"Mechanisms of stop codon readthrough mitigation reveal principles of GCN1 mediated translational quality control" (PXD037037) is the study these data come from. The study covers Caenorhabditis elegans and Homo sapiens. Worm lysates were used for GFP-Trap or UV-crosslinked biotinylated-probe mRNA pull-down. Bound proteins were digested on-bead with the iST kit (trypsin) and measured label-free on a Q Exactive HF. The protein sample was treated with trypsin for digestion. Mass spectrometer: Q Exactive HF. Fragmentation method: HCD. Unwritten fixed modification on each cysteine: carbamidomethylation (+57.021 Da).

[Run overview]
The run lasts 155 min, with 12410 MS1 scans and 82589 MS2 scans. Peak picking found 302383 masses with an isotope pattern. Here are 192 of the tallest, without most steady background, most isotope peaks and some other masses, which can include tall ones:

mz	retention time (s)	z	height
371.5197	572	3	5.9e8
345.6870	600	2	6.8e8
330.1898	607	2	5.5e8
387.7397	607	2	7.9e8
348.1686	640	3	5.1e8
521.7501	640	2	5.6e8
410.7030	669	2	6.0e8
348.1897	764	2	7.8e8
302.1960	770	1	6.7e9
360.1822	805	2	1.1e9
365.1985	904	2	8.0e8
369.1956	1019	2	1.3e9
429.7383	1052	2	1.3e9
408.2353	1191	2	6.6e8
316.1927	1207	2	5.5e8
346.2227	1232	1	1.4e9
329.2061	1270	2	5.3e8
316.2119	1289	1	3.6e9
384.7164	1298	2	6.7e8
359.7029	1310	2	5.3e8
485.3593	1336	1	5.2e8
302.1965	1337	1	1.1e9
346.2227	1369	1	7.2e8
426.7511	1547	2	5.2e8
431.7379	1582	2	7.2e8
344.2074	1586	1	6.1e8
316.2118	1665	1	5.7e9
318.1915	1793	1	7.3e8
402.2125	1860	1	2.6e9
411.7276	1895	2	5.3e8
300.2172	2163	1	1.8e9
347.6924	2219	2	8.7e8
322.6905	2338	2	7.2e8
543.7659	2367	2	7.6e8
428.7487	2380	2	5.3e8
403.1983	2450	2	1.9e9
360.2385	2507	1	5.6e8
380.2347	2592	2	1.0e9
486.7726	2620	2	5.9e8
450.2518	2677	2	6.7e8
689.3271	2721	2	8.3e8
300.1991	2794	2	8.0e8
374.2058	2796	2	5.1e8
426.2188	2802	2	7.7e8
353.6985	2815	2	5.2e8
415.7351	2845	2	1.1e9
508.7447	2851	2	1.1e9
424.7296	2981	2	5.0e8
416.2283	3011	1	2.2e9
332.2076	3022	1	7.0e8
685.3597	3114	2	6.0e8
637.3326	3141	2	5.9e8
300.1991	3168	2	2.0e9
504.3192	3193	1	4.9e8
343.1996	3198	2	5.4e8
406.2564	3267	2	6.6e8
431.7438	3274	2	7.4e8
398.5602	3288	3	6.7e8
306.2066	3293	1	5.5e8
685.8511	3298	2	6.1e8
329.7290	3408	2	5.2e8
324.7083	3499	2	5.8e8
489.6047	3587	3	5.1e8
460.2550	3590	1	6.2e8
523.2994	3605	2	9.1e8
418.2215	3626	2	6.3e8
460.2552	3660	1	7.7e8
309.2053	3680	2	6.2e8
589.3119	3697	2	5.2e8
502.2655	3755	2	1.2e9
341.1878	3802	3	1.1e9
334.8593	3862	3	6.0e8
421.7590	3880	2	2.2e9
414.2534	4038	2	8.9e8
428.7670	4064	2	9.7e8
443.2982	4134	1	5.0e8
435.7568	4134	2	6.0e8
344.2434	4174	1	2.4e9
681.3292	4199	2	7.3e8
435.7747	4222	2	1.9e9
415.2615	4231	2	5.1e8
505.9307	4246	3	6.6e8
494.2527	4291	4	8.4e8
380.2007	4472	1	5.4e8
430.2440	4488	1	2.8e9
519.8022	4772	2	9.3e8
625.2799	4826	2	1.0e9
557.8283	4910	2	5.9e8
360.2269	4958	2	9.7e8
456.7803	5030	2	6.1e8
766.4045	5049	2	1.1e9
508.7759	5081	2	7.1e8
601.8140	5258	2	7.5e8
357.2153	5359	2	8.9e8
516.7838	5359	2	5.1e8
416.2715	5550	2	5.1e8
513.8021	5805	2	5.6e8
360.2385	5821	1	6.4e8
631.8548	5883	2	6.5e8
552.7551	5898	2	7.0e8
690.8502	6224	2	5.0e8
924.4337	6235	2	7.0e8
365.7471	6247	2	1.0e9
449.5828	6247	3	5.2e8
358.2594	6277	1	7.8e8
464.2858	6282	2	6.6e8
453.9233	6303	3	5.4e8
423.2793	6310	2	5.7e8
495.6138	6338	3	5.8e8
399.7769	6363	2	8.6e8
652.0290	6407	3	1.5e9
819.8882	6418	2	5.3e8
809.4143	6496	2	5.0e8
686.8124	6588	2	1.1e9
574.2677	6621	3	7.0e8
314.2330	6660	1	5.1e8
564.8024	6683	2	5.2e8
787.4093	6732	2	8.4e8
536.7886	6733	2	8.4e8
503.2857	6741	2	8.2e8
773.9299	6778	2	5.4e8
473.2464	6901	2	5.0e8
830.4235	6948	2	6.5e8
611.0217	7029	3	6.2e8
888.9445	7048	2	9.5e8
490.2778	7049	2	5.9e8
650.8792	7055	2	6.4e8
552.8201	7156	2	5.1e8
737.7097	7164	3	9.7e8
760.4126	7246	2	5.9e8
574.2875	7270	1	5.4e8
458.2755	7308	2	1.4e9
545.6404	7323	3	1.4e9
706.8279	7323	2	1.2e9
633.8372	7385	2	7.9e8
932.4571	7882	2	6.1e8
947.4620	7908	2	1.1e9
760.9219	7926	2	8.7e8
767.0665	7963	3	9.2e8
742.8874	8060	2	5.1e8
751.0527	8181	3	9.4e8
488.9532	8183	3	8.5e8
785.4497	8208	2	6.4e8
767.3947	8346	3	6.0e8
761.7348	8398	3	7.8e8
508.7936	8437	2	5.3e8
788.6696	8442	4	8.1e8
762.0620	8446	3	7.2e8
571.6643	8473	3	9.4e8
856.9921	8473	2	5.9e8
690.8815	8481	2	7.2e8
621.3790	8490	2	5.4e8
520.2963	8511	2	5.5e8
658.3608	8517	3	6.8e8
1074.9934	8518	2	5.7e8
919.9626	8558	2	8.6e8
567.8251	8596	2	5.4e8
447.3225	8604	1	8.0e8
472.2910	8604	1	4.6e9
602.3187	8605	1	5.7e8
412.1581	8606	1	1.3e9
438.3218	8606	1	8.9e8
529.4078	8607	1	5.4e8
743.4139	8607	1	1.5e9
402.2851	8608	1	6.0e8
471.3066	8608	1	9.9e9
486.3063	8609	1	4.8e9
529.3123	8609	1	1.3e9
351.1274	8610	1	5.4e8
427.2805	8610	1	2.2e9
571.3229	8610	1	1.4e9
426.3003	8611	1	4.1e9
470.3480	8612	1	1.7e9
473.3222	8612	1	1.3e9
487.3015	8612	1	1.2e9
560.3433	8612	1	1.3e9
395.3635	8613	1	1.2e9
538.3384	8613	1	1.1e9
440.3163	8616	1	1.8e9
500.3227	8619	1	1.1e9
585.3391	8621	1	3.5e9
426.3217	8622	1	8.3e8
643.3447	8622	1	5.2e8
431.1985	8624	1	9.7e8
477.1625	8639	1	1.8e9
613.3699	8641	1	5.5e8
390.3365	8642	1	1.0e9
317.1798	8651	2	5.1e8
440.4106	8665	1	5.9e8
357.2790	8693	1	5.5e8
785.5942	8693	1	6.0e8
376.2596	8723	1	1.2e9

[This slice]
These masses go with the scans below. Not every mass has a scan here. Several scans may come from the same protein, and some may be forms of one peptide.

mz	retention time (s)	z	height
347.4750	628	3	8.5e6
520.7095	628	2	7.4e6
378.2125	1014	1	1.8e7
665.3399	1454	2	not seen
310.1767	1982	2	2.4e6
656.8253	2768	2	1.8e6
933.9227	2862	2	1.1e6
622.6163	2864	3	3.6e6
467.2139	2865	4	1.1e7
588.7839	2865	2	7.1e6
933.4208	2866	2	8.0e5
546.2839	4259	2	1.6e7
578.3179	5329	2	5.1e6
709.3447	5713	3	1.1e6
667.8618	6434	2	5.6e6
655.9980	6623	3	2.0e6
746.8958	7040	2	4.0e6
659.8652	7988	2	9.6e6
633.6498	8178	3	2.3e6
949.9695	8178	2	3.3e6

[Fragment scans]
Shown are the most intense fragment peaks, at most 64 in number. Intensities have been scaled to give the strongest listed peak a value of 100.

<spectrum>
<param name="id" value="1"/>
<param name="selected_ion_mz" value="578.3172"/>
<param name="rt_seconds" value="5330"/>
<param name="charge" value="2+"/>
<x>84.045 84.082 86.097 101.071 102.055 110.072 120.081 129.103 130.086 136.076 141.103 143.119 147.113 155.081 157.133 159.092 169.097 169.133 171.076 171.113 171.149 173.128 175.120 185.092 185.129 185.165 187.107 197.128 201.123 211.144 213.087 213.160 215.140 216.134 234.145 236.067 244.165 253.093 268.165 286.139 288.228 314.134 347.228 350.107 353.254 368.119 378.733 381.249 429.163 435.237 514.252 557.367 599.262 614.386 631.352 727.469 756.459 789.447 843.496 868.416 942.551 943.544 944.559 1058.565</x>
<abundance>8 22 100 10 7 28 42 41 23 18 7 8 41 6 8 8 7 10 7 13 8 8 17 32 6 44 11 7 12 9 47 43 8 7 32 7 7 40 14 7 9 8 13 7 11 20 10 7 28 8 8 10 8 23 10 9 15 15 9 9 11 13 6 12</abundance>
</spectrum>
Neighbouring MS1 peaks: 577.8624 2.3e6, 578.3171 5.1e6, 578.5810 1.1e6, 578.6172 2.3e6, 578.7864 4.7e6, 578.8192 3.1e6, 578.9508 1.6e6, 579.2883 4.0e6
Peak assignments: imm(K-NH3) 84.082, imm(L/I) 86.097, y1-H2O 129.103, y1-NH3 130.086, y1 147.113, a2 185.092, b2 213.087, y2-H2O 216.134, y2 234.145, IGP internal 268.165, a3 286.139, b3 314.134, y3 347.228, IGPL internal 381.249, b4 429.163, y5 557.367, b6 599.262, y6 614.386, y7 727.469, y9 943.544, y10 1058.565
Candidates: {"PDTDIGPLISK": 0.99}
Source protein: Probable methylmalonate-semialdehyde/malonate-semialdehyde dehydrogenase [acylating], mitochondrial (alh-8, P52713)

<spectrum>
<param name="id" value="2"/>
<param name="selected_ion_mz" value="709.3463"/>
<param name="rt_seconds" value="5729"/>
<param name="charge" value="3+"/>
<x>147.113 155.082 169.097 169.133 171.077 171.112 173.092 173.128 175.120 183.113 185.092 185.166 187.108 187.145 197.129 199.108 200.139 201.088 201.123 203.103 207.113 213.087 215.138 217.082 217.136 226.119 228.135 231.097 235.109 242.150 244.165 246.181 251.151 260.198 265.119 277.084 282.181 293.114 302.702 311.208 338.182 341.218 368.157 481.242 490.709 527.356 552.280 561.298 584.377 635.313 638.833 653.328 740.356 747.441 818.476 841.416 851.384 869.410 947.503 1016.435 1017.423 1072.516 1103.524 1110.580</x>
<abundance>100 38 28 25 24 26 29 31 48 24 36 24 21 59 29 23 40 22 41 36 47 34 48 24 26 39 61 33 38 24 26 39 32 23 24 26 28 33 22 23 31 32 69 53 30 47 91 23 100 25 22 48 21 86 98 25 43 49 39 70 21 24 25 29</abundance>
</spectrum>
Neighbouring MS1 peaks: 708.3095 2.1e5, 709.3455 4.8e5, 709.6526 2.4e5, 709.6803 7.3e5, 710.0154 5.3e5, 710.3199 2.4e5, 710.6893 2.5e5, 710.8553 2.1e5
Peak assignments: y1 147.113, GP internal 155.082, PA internal 169.097, AT internal 173.092, EA internal 201.088, a2 203.103, AY-CO internal 207.113, b2-H2O 213.087, SE internal 217.082, GPA internal 226.119, b2 231.097, AY internal 235.109, y2 246.181, HL internal 251.151, YE-CO internal 265.119, EM(ox) internal 277.084, PAL internal 282.181, YE internal 293.114, b3 368.157, b4 481.242, y5 527.356, b5 552.280, y6 584.377, b6-H2O 635.313, b6 653.328, b7 740.356, y7 747.441, y8 818.476, b8-H2O 851.384, b8 869.410, b9 1016.435, y10 1110.580
Candidates: {"TEHLATSEM(ox)YEAYGPALVK": 0.99}
Source protein: InTestinal NeureXin-like (itx-1, O45000)

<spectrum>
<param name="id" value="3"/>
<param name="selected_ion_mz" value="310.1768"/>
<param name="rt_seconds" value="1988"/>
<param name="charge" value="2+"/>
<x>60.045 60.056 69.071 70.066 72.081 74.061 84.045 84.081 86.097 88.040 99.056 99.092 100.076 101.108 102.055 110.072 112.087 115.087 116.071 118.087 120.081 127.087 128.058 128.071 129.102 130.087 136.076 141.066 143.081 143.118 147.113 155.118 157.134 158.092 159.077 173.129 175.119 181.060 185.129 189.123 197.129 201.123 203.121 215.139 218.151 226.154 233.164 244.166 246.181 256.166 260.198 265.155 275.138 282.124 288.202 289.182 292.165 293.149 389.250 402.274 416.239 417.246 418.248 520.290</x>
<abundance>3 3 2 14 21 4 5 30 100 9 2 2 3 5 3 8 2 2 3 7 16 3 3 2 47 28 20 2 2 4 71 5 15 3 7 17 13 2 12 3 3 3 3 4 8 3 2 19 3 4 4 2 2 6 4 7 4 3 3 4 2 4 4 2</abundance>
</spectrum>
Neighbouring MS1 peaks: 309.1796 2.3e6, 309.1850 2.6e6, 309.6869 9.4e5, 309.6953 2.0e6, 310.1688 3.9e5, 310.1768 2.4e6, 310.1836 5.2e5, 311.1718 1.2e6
Peak assignments: -
Candidates: unassigned

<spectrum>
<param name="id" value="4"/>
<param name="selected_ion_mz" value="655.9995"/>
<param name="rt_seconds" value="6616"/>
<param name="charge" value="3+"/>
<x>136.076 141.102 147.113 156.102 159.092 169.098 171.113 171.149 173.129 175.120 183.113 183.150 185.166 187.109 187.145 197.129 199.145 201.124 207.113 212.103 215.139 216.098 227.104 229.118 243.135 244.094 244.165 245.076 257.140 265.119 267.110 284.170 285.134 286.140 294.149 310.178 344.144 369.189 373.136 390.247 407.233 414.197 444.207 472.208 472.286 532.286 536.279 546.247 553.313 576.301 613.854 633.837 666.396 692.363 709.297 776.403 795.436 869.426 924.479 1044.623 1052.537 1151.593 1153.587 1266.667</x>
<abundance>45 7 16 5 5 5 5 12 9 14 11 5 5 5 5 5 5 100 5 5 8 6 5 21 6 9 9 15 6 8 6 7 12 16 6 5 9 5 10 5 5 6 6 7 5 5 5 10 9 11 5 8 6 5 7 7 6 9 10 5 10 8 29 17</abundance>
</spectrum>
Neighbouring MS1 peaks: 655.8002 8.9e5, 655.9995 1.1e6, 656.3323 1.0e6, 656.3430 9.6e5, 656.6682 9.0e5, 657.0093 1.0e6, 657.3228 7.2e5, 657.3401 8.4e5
Peak assignments: imm(Y) 136.076, y1 147.113, LG internal 171.113, IT-CO internal 187.145, IT-H2O internal 197.129, a2 201.124, IT internal 215.139, b2 229.118, EL internal 243.135, GAD internal 244.094, DE internal 245.076, b3 286.140, DEV internal 344.144, GADE internal 373.136, y3 390.247, a5 444.207, b5 472.208, y4-NH3 536.279, y4 553.313, y10^2+ 633.837, y5 666.396, y6 795.436, y7 924.479, y8 1052.537, y9 1153.587, y10 1266.667
Candidates: {"DLGADEVITQEELYSRK": 0.99}
Source protein: Enoyl-[acyl-carrier-protein] reductase, mitochondrial (W09H1.5, O45903)

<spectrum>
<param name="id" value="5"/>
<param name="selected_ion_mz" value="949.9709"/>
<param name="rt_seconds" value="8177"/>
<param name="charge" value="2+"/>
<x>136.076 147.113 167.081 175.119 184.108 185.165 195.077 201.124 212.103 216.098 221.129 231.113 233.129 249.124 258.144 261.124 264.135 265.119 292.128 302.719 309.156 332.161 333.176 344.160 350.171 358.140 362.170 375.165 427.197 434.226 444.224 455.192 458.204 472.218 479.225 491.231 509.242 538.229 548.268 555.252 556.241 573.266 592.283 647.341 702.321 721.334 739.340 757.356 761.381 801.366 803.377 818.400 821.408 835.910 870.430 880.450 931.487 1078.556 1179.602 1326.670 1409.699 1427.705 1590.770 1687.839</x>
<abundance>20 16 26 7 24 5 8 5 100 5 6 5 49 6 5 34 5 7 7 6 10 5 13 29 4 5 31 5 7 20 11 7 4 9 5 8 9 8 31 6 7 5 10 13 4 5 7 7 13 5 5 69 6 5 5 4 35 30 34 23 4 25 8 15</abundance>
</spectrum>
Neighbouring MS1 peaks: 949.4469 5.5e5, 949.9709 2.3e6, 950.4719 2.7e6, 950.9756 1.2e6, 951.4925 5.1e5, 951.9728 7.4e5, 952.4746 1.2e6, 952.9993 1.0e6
Peak assignments: imm(Y) 136.076, y1 147.113, a2 184.108, b2-NH3 195.077, b2 212.103, NT internal 216.098, TF-CO internal 221.129, TF-H2O internal 231.113, PY-CO internal 233.129, TF internal 249.124, y2-H2O 258.144, PY internal 261.124, YT internal 265.119, b3-NH3 292.128, b3 309.156, TFT-H2O internal 332.161, y3 333.176, PYT-H2O internal 344.160, TFT internal 350.171, PYT internal 362.170, NPY internal 375.165, y4 434.226, a4 444.224, b4-NH3 455.192, b4 472.218, PYTF internal 509.242, y5 548.268, b5-H2O 555.252, b5-NH3 556.241, b5 573.266, y6 647.341, b6-H2O 702.321, PYTFTF internal 757.356, y7 761.381, y8-NH3 801.366, b7-H2O 803.377, y8 818.400, y15-NH3^2+ 835.910, y9 931.487, y10 1078.556, y11 1179.602, y12 1326.670, y13-H2O 1409.699, y13 1427.705, y14 1590.770, y15 1687.839
Candidates: {"PNPYTFTFIGNVNTGEK": 0.99}
Source protein: InTestinal NeureXin-like (itx-1, O45000)

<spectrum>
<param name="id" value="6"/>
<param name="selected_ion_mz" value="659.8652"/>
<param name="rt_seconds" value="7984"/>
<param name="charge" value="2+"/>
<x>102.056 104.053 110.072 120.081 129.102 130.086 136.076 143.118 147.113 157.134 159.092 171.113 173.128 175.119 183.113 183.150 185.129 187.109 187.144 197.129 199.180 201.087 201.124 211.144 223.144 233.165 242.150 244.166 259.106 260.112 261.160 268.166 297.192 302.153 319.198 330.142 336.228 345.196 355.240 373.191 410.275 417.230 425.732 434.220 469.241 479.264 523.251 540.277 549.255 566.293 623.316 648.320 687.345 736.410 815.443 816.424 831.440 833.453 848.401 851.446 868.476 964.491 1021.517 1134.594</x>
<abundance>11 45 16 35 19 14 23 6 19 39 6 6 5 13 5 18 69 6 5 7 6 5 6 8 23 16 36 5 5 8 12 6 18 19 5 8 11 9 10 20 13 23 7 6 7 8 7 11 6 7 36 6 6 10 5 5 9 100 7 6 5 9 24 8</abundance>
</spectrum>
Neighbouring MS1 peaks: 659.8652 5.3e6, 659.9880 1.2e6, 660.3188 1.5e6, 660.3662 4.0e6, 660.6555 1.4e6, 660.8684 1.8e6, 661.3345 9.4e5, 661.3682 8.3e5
Peak assignments: imm(M) 104.053, imm(F) 120.081, y1-H2O 129.102, y1-NH3 130.086, LG-CO internal 143.118, y1 147.113, a2 157.134, LG internal 171.113, PI-CO internal 183.150, b2 185.129, PI internal 211.144, ALG internal 242.150, GSN internal 259.106, PIG internal 268.166, LGM internal 302.153, GSNA internal 330.142, ALGM internal 373.191, y8^2+ 417.230, PIGSN internal 469.241, y4 479.264, PIGSNA internal 540.277, y5 566.293, y6 623.316, y8-H2O 815.443, y8-NH3 816.424, y8 833.453, y9 964.491, y10 1021.517, y11 1134.594
Candidates: {"IALGMPIGSNAFK": 0.99}
Source protein: PSP proline-rich domain-containing protein (sftb-2, O16997)

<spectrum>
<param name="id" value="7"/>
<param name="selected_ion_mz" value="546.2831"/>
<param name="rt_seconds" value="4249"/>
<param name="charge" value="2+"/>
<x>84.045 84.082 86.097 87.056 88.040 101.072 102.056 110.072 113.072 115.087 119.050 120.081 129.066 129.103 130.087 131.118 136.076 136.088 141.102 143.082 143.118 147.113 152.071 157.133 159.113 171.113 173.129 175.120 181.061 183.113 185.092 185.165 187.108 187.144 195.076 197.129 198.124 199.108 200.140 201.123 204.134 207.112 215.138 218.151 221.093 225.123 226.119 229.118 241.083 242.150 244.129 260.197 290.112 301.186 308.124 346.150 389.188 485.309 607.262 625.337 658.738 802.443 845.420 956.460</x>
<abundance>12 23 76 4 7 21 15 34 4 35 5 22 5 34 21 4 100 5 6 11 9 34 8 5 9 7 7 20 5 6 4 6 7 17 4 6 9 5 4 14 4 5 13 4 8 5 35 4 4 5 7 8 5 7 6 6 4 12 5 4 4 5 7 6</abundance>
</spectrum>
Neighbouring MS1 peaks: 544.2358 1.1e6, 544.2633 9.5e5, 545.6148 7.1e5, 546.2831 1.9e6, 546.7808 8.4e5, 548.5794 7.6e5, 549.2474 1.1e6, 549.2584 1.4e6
Peak assignments: imm(Q-NH3) 84.045, imm(K-NH3) 84.082, imm(L/I) 86.097, imm(Q) 101.072, imm(F) 120.081, y1-H2O 129.103, y1-NH3 130.087, y1 147.113, a2 198.124, b2 226.119, y2 260.197, y4 485.309, b5 607.262, y7-CH4SO 802.443
Candidates: {"PQM(ox)SFPQLK": 0.98}
Source protein: Probable methylmalonate-semialdehyde/malonate-semialdehyde dehydrogenase [acylating], mitochondrial (alh-8, P52713)

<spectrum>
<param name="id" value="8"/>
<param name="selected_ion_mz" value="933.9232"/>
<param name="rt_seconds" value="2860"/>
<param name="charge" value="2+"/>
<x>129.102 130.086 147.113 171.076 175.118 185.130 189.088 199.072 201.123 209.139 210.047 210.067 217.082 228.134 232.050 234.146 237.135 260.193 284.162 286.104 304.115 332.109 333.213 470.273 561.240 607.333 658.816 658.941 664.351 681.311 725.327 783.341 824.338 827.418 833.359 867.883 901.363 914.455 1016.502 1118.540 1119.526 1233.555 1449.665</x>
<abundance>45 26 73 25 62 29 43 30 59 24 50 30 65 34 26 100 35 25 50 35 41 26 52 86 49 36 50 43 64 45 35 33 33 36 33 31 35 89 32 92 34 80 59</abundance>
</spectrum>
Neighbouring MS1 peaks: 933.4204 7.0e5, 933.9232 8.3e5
Peak assignments: y1-H2O 129.102, y1-NH3 130.086, y1 147.113, ST-H2O internal 171.076, ST internal 189.088, TD-H2O internal 199.072, b2 201.123, HV-CO internal 209.139, TD internal 217.082, y2 234.146, HV internal 237.135, b3-H2O 284.162, STD-H2O internal 286.104, STD internal 304.115, DSE internal 332.109, y3 333.213, y4 470.273, y5 607.333, y6 664.351, y13^2+ 725.327, y7 827.418, y15^2+ 833.359, y16-H2O^2+ 867.883, y8 914.455, y10 1118.540, y11 1233.555
Candidates: {"ISTDSEDGFSYGHHVSK as its M+1 isotope": 0.99}
Source protein: PSP proline-rich domain-containing protein (sftb-2, O16997)

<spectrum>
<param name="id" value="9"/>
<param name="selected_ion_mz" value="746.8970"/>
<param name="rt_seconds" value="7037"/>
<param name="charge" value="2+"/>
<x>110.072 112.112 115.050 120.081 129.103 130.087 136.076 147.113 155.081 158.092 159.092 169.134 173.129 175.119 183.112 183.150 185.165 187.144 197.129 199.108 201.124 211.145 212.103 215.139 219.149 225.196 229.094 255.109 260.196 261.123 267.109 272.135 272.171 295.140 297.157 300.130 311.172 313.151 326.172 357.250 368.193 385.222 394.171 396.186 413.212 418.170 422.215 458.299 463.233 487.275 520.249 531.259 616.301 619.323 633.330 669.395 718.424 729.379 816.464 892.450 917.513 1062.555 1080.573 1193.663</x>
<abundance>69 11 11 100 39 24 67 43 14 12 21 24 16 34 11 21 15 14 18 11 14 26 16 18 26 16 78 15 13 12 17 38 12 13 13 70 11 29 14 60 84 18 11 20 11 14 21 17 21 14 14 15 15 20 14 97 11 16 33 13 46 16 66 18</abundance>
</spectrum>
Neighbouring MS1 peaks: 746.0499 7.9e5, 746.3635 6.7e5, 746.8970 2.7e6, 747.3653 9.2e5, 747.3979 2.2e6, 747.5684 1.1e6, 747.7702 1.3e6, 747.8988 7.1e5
Peak assignments: b2 115.050, imm(F) 120.081, y1-H2O 129.103, y1-NH3 130.087, imm(Y) 136.076, y1 147.113, PI-CO internal 183.150, TP internal 199.108, PI internal 211.145, PN internal 212.103, b3 229.094, y2 260.196, a4 272.135, PNT-H2O internal 295.140, b4 300.130, PNT internal 313.151, y3 357.250, a5 385.222, b5-NH3 396.186, b5 413.212, y4 458.299, y6 669.395, y7 816.464, y8 917.513, y9-H2O 1062.555, y9 1080.573, y10 1193.663
Candidates: {"GGNALYTFPNTPIK": 0.99}
Source protein: FAD/NAD(P)-binding domain-containing protein (sqrd-1, O62133)

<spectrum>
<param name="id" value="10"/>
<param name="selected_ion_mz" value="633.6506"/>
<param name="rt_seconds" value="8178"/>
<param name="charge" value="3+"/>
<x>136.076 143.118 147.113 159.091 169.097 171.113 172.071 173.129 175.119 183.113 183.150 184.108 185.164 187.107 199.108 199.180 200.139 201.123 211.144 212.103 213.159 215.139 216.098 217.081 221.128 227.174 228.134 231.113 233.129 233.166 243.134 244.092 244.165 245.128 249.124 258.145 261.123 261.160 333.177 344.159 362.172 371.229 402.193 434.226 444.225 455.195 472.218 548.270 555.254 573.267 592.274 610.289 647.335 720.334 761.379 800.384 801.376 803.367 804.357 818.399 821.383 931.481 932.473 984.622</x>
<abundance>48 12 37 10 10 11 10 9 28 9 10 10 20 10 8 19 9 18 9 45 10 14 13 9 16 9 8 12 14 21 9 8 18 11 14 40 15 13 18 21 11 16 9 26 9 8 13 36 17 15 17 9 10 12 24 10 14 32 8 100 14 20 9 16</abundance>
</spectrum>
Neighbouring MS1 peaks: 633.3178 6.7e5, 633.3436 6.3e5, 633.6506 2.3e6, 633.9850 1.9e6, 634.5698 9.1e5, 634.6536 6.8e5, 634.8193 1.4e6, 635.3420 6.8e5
Same neutral mass as scan 5, in a different charge state and at about the same time. Recurring here: scan 5's y1, y3, y4, y5, y6, y7, y8 and y9.
Peak assignments: imm(Y) 136.076, IG-CO internal 143.118, y1 147.113, IG internal 171.113, GN internal 172.071, a2 184.108, b2 212.103, NT internal 216.098, TF-CO internal 221.128, TF-H2O internal 231.113, PY-CO internal 233.129, FI-CO internal 233.166, TF internal 249.124, y2-H2O 258.145, PY internal 261.123, FI internal 261.160, y3 333.177, PYT-H2O internal 344.159, PYT internal 362.172, y4 434.226, a4 444.225, b4-NH3 455.195, b4 472.218, y5 548.270, b5-H2O 555.254, b5 573.267, PYTFT internal 610.289, y6 647.335, b6 720.334, y7 761.379, y8-H2O 800.384, y8-NH3 801.376, b7-H2O 803.367, b7-NH3 804.357, y8 818.399, b7 821.383, y9 931.481
Candidates: {"PNPYTFTFIGNVNTGEK": 0.99}
Source protein: InTestinal NeureXin-like (itx-1, O45000)

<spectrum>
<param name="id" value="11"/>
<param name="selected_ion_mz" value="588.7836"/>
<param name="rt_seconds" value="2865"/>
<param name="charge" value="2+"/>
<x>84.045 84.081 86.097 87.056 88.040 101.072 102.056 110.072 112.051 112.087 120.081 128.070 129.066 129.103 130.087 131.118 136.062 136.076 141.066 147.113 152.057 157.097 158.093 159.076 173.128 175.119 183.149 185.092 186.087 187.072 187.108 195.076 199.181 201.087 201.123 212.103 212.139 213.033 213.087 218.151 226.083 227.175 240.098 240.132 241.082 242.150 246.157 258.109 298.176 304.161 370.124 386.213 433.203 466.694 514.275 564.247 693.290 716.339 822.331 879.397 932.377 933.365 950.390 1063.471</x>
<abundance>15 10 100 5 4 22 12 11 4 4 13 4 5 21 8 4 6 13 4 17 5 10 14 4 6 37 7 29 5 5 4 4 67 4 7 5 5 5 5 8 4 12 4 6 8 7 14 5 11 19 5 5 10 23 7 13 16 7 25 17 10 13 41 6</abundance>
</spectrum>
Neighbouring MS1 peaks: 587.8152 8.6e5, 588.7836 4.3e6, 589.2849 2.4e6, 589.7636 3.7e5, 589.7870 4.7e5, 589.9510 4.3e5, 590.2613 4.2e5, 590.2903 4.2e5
Peak assignments: imm(E-H2O) 84.045, imm(L/I) 86.097, imm(Q) 101.072, imm(E) 102.056, imm(R-NH3) 112.087, y1-NH3 158.093, y1 175.119, a2 199.181, b2 227.175, QE-H2O internal 240.098, IQ internal 242.150, QE internal 258.109, y2 304.161, y3 433.203, y7-H2O^2+ 466.694, y4 564.247, y5 693.290, y6 822.331, y7-H2O 932.377, y7-NH3 933.365, y7 950.390, y8 1063.471
Candidates: {"IIQEEMEER": 0.99}
Source protein: PSP proline-rich domain-containing protein (sftb-2, O16997)

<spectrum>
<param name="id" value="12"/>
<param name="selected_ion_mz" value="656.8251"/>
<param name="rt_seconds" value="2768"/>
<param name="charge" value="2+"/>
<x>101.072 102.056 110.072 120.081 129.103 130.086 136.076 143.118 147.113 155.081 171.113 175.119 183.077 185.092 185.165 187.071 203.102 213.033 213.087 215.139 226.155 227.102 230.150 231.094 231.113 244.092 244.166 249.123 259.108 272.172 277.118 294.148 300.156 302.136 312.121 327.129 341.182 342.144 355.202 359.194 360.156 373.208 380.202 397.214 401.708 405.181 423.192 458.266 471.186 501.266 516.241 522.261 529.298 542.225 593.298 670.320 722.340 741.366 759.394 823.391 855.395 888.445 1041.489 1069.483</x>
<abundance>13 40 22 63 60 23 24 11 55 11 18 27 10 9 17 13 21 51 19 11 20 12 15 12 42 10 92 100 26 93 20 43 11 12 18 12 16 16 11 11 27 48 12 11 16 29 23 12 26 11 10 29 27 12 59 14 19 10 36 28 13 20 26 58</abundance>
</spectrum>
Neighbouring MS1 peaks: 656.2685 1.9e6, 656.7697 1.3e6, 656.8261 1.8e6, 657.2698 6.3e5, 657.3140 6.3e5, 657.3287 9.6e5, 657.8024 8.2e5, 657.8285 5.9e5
Peak assignments: imm(Q) 101.072, imm(E) 102.056, y1-H2O 129.103, y1-NH3 130.086, y1 147.113, a2 155.081, b2 183.077, y2-H2O 226.155, y2 244.166, b3 312.121, y3-H2O 355.202, y3 373.208, y6^2+ 380.202, y8^2+ 501.266, ETRE internal 516.241, y6 759.394, y7 888.445, a9 1041.489, b9 1069.483
Candidates: {"(pyro)-QAEIETREEPK": 0.99}
Source protein: PSP proline-rich domain-containing protein (sftb-2, O16997)

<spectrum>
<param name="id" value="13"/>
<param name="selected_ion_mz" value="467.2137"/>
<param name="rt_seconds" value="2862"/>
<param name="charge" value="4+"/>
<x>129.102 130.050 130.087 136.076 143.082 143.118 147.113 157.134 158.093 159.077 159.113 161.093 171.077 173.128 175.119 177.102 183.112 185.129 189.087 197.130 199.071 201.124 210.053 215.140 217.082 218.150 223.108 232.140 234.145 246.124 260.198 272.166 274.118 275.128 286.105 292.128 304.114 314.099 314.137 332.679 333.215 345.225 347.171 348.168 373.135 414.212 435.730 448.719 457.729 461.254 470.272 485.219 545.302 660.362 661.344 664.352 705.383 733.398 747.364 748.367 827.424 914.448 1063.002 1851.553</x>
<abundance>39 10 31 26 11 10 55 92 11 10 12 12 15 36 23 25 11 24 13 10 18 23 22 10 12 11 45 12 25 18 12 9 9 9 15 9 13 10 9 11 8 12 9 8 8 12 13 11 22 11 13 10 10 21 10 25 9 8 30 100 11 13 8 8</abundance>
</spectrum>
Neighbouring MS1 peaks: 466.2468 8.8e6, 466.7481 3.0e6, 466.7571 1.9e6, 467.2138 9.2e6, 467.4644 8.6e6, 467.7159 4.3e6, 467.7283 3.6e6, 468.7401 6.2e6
Peak assignments: y1-H2O 129.102, y1-NH3 130.087, imm(Y) 136.076, y1 147.113, a2 173.128, b2-H2O 183.112, b2 201.124, y2 234.145, GFS-H2O internal 274.118, STD-H2O internal 286.105, GFS internal 292.128, STD internal 304.114, y6^2+ 332.679, y3 333.215, y7^2+ 414.212, y8-H2O^2+ 448.719, y8^2+ 457.729, y4 470.272, y6 664.352, y7 827.424, y8 914.448
Candidates: {"ISTDSEDGFSYGHHVSK": 0.99}
Source protein: PSP proline-rich domain-containing protein (sftb-2, O16997)

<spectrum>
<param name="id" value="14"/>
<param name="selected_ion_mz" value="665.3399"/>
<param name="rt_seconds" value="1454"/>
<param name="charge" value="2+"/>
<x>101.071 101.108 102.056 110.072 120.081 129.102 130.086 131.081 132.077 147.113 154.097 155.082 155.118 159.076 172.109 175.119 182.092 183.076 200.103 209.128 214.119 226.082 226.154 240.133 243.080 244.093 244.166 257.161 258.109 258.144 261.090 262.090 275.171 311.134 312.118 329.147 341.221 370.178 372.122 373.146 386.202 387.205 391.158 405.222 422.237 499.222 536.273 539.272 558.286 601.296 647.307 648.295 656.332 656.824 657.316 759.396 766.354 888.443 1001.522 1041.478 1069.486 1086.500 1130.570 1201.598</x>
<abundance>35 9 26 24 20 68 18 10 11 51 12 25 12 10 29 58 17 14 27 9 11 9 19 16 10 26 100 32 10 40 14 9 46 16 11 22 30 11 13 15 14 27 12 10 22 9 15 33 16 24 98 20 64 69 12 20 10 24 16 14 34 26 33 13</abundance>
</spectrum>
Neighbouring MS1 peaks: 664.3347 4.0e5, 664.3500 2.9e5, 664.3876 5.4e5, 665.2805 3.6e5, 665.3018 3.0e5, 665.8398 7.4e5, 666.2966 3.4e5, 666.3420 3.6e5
Compared with scan 12, this peptide measures about 17.03 Da heavier. Shared peaks include scan 12's y1, y2, y6 and y7. Moved by the same mass: scan 12's b2 to 200.103, b3 to 329.147, b9 to 1086.500.
Peak assignments: a1 101.071, imm(K) 101.108, imm(E) 102.056, y1-H2O 129.102, y1-NH3 130.086, y1 147.113, a2 172.109, b2-H2O 182.092, b2-NH3 183.076, b2 200.103, y2-H2O 226.154, y2 244.166, b3-H2O 311.134, b3-NH3 312.118, b3 329.147, y10^2+ 601.296, precursor-H2O^2+ 656.332, precursor-NH3^2+ 656.824, y6 759.396, y7 888.443, y8 1001.522, b9-NH3 1069.486, b9 1086.500, y9 1130.570, y10 1201.598
Candidates: {"QAEIETREEPK": 0.99}
Source protein: PSP proline-rich domain-containing protein (sftb-2, O16997)

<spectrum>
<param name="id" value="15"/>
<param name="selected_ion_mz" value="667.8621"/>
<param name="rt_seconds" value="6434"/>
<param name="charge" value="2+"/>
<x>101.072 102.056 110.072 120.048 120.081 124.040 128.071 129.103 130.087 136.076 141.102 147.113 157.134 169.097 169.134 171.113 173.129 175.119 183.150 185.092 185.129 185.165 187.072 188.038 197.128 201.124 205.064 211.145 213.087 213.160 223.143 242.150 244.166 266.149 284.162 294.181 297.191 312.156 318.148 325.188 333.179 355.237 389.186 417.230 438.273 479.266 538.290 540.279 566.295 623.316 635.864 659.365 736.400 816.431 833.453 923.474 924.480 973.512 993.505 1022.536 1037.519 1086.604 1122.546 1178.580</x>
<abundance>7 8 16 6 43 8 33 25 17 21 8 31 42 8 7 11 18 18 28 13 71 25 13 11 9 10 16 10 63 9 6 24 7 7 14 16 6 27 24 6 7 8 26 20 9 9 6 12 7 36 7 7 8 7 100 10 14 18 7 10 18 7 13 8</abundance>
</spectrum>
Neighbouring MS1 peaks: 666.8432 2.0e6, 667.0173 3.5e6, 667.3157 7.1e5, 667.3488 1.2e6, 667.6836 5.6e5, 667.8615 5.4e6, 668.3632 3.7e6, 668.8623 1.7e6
Relative to scan 6, the neutral mass is about 15.99 Da heavier. The peaks in common include that scan's b2, y1, y4, y5, y6, y8 and y8^2+. Shifted by that mass: scan 6's y10 to 1037.519.
Peak assignments: imm(F) 120.081, y1-H2O 129.103, y1-NH3 130.087, y1 147.113, a2 157.134, LG internal 171.113, PI-CO internal 183.150, b2 185.129, GM(ox) internal 205.064, PI internal 211.145, ALG internal 242.150, y2 294.181, LGM(ox) internal 318.148, b4 355.237, ALGM(ox) internal 389.186, y8^2+ 417.230, b5-CH4SO 438.273, y4 479.266, PIGSNA internal 540.279, y5 566.295, y6 623.316, precursor-CH4SO^2+ 635.864, y7 736.400, y8-NH3 816.431, y8 833.453, y10-CH4SO 973.512, y10 1037.519
Candidates: {"IALGM(ox)PIGSNAFK": 0.99}
Source protein: PSP proline-rich domain-containing protein (sftb-2, O16997)

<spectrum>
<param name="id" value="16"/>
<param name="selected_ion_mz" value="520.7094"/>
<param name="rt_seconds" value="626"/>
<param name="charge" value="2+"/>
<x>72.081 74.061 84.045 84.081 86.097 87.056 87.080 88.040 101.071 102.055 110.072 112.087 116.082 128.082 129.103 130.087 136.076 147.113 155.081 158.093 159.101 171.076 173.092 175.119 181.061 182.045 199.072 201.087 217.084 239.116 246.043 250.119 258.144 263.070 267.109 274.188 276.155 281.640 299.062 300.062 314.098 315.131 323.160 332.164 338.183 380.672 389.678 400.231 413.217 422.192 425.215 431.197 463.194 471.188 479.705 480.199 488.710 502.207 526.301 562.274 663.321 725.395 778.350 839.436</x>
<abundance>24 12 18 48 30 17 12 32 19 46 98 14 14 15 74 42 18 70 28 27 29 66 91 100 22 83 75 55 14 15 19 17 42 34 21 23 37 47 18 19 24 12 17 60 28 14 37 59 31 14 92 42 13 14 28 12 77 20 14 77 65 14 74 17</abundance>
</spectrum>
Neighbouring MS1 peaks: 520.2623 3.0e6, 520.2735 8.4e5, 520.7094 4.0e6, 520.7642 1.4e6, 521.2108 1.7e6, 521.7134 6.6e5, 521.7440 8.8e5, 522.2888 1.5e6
Peak assignments: imm(T) 74.061, a1 88.040, imm(H) 110.072, imm(R-NH3) 112.087, imm(Y) 136.076, y1-NH3 158.093, y1 175.119, b2-CH4SO 199.072, b2 263.070, y4^2+ 281.640, b3-CH4SO 314.098, y5-H2O^2+ 323.160, y5^2+ 332.164, y2 338.183, y6-H2O^2+ 380.672, y6^2+ 389.678, y3 425.215, y7-CH4SO^2+ 431.197, y7^2+ 463.194, precursor-CH4SO^2+ 488.710, y4 562.274, y5 663.321, y6 778.350
Candidates: {"DM(ox)DTHSYR": 0.99}
Source protein: Probable methylmalonate-semialdehyde/malonate-semialdehyde dehydrogenase [acylating], mitochondrial (alh-8, P52713)
Probably co-isolated: AENAQLHEK/2 at m/z 520.26, with y1 147.113, b2 201.087, y2 276.155, b3 315.131, y3 413.217, y4 526.301, y6 725.395, y7 839.436

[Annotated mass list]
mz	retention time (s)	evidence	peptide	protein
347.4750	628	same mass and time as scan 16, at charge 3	DM(ox)DTHSYR	alh-8
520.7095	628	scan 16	DM(ox)DTHSYR	alh-8
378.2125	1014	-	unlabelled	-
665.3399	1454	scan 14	QAEIETREEPK	sftb-2
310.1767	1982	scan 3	unlabelled	-
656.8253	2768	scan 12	(pyro)-QAEIETREEPK	sftb-2
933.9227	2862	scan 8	ISTDSEDGFSYGHHVSK as its M+1 isotope	sftb-2
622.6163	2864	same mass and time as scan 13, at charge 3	ISTDSEDGFSYGHHVSK	sftb-2
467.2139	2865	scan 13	ISTDSEDGFSYGHHVSK	sftb-2
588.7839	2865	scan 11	IIQEEMEER	sftb-2
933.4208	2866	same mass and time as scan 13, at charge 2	ISTDSEDGFSYGHHVSK	sftb-2
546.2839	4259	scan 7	PQM(ox)SFPQLK	alh-8
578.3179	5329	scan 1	PDTDIGPLISK	alh-8
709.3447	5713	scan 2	TEHLATSEM(ox)YEAYGPALVK	itx-1
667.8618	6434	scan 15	IALGM(ox)PIGSNAFK	sftb-2
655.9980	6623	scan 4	DLGADEVITQEELYSRK	W09H1.5
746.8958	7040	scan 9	GGNALYTFPNTPIK	sqrd-1
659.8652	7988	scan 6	IALGMPIGSNAFK	sftb-2
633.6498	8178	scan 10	PNPYTFTFIGNVNTGEK	itx-1
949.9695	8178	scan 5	PNPYTFTFIGNVNTGEK	itx-1

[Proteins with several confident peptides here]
- Scans 1, 7 and 16: 3 peptides of Probable methylmalonate-semialdehyde/malonate-semialdehyde dehydrogenase [acylating], mitochondrial (alh-8, P52713). These scans cover residues 156-163, 341-351 and 515-523 of its 523 residues.
- Scans 2, 5 and 10: 2 peptides of InTestinal NeureXin-like (itx-1, O45000). These scans cover residues 1046-1062 and 1126-1144 of its 1645 residues.
- Scans 6, 8, 11, 12, 13, 14 and 15: 4 peptides of PSP proline-rich domain-containing protein (sftb-2, O16997). These scans cover residues 47-57, 98-114, 130-138 and 313-325 of its 602 residues.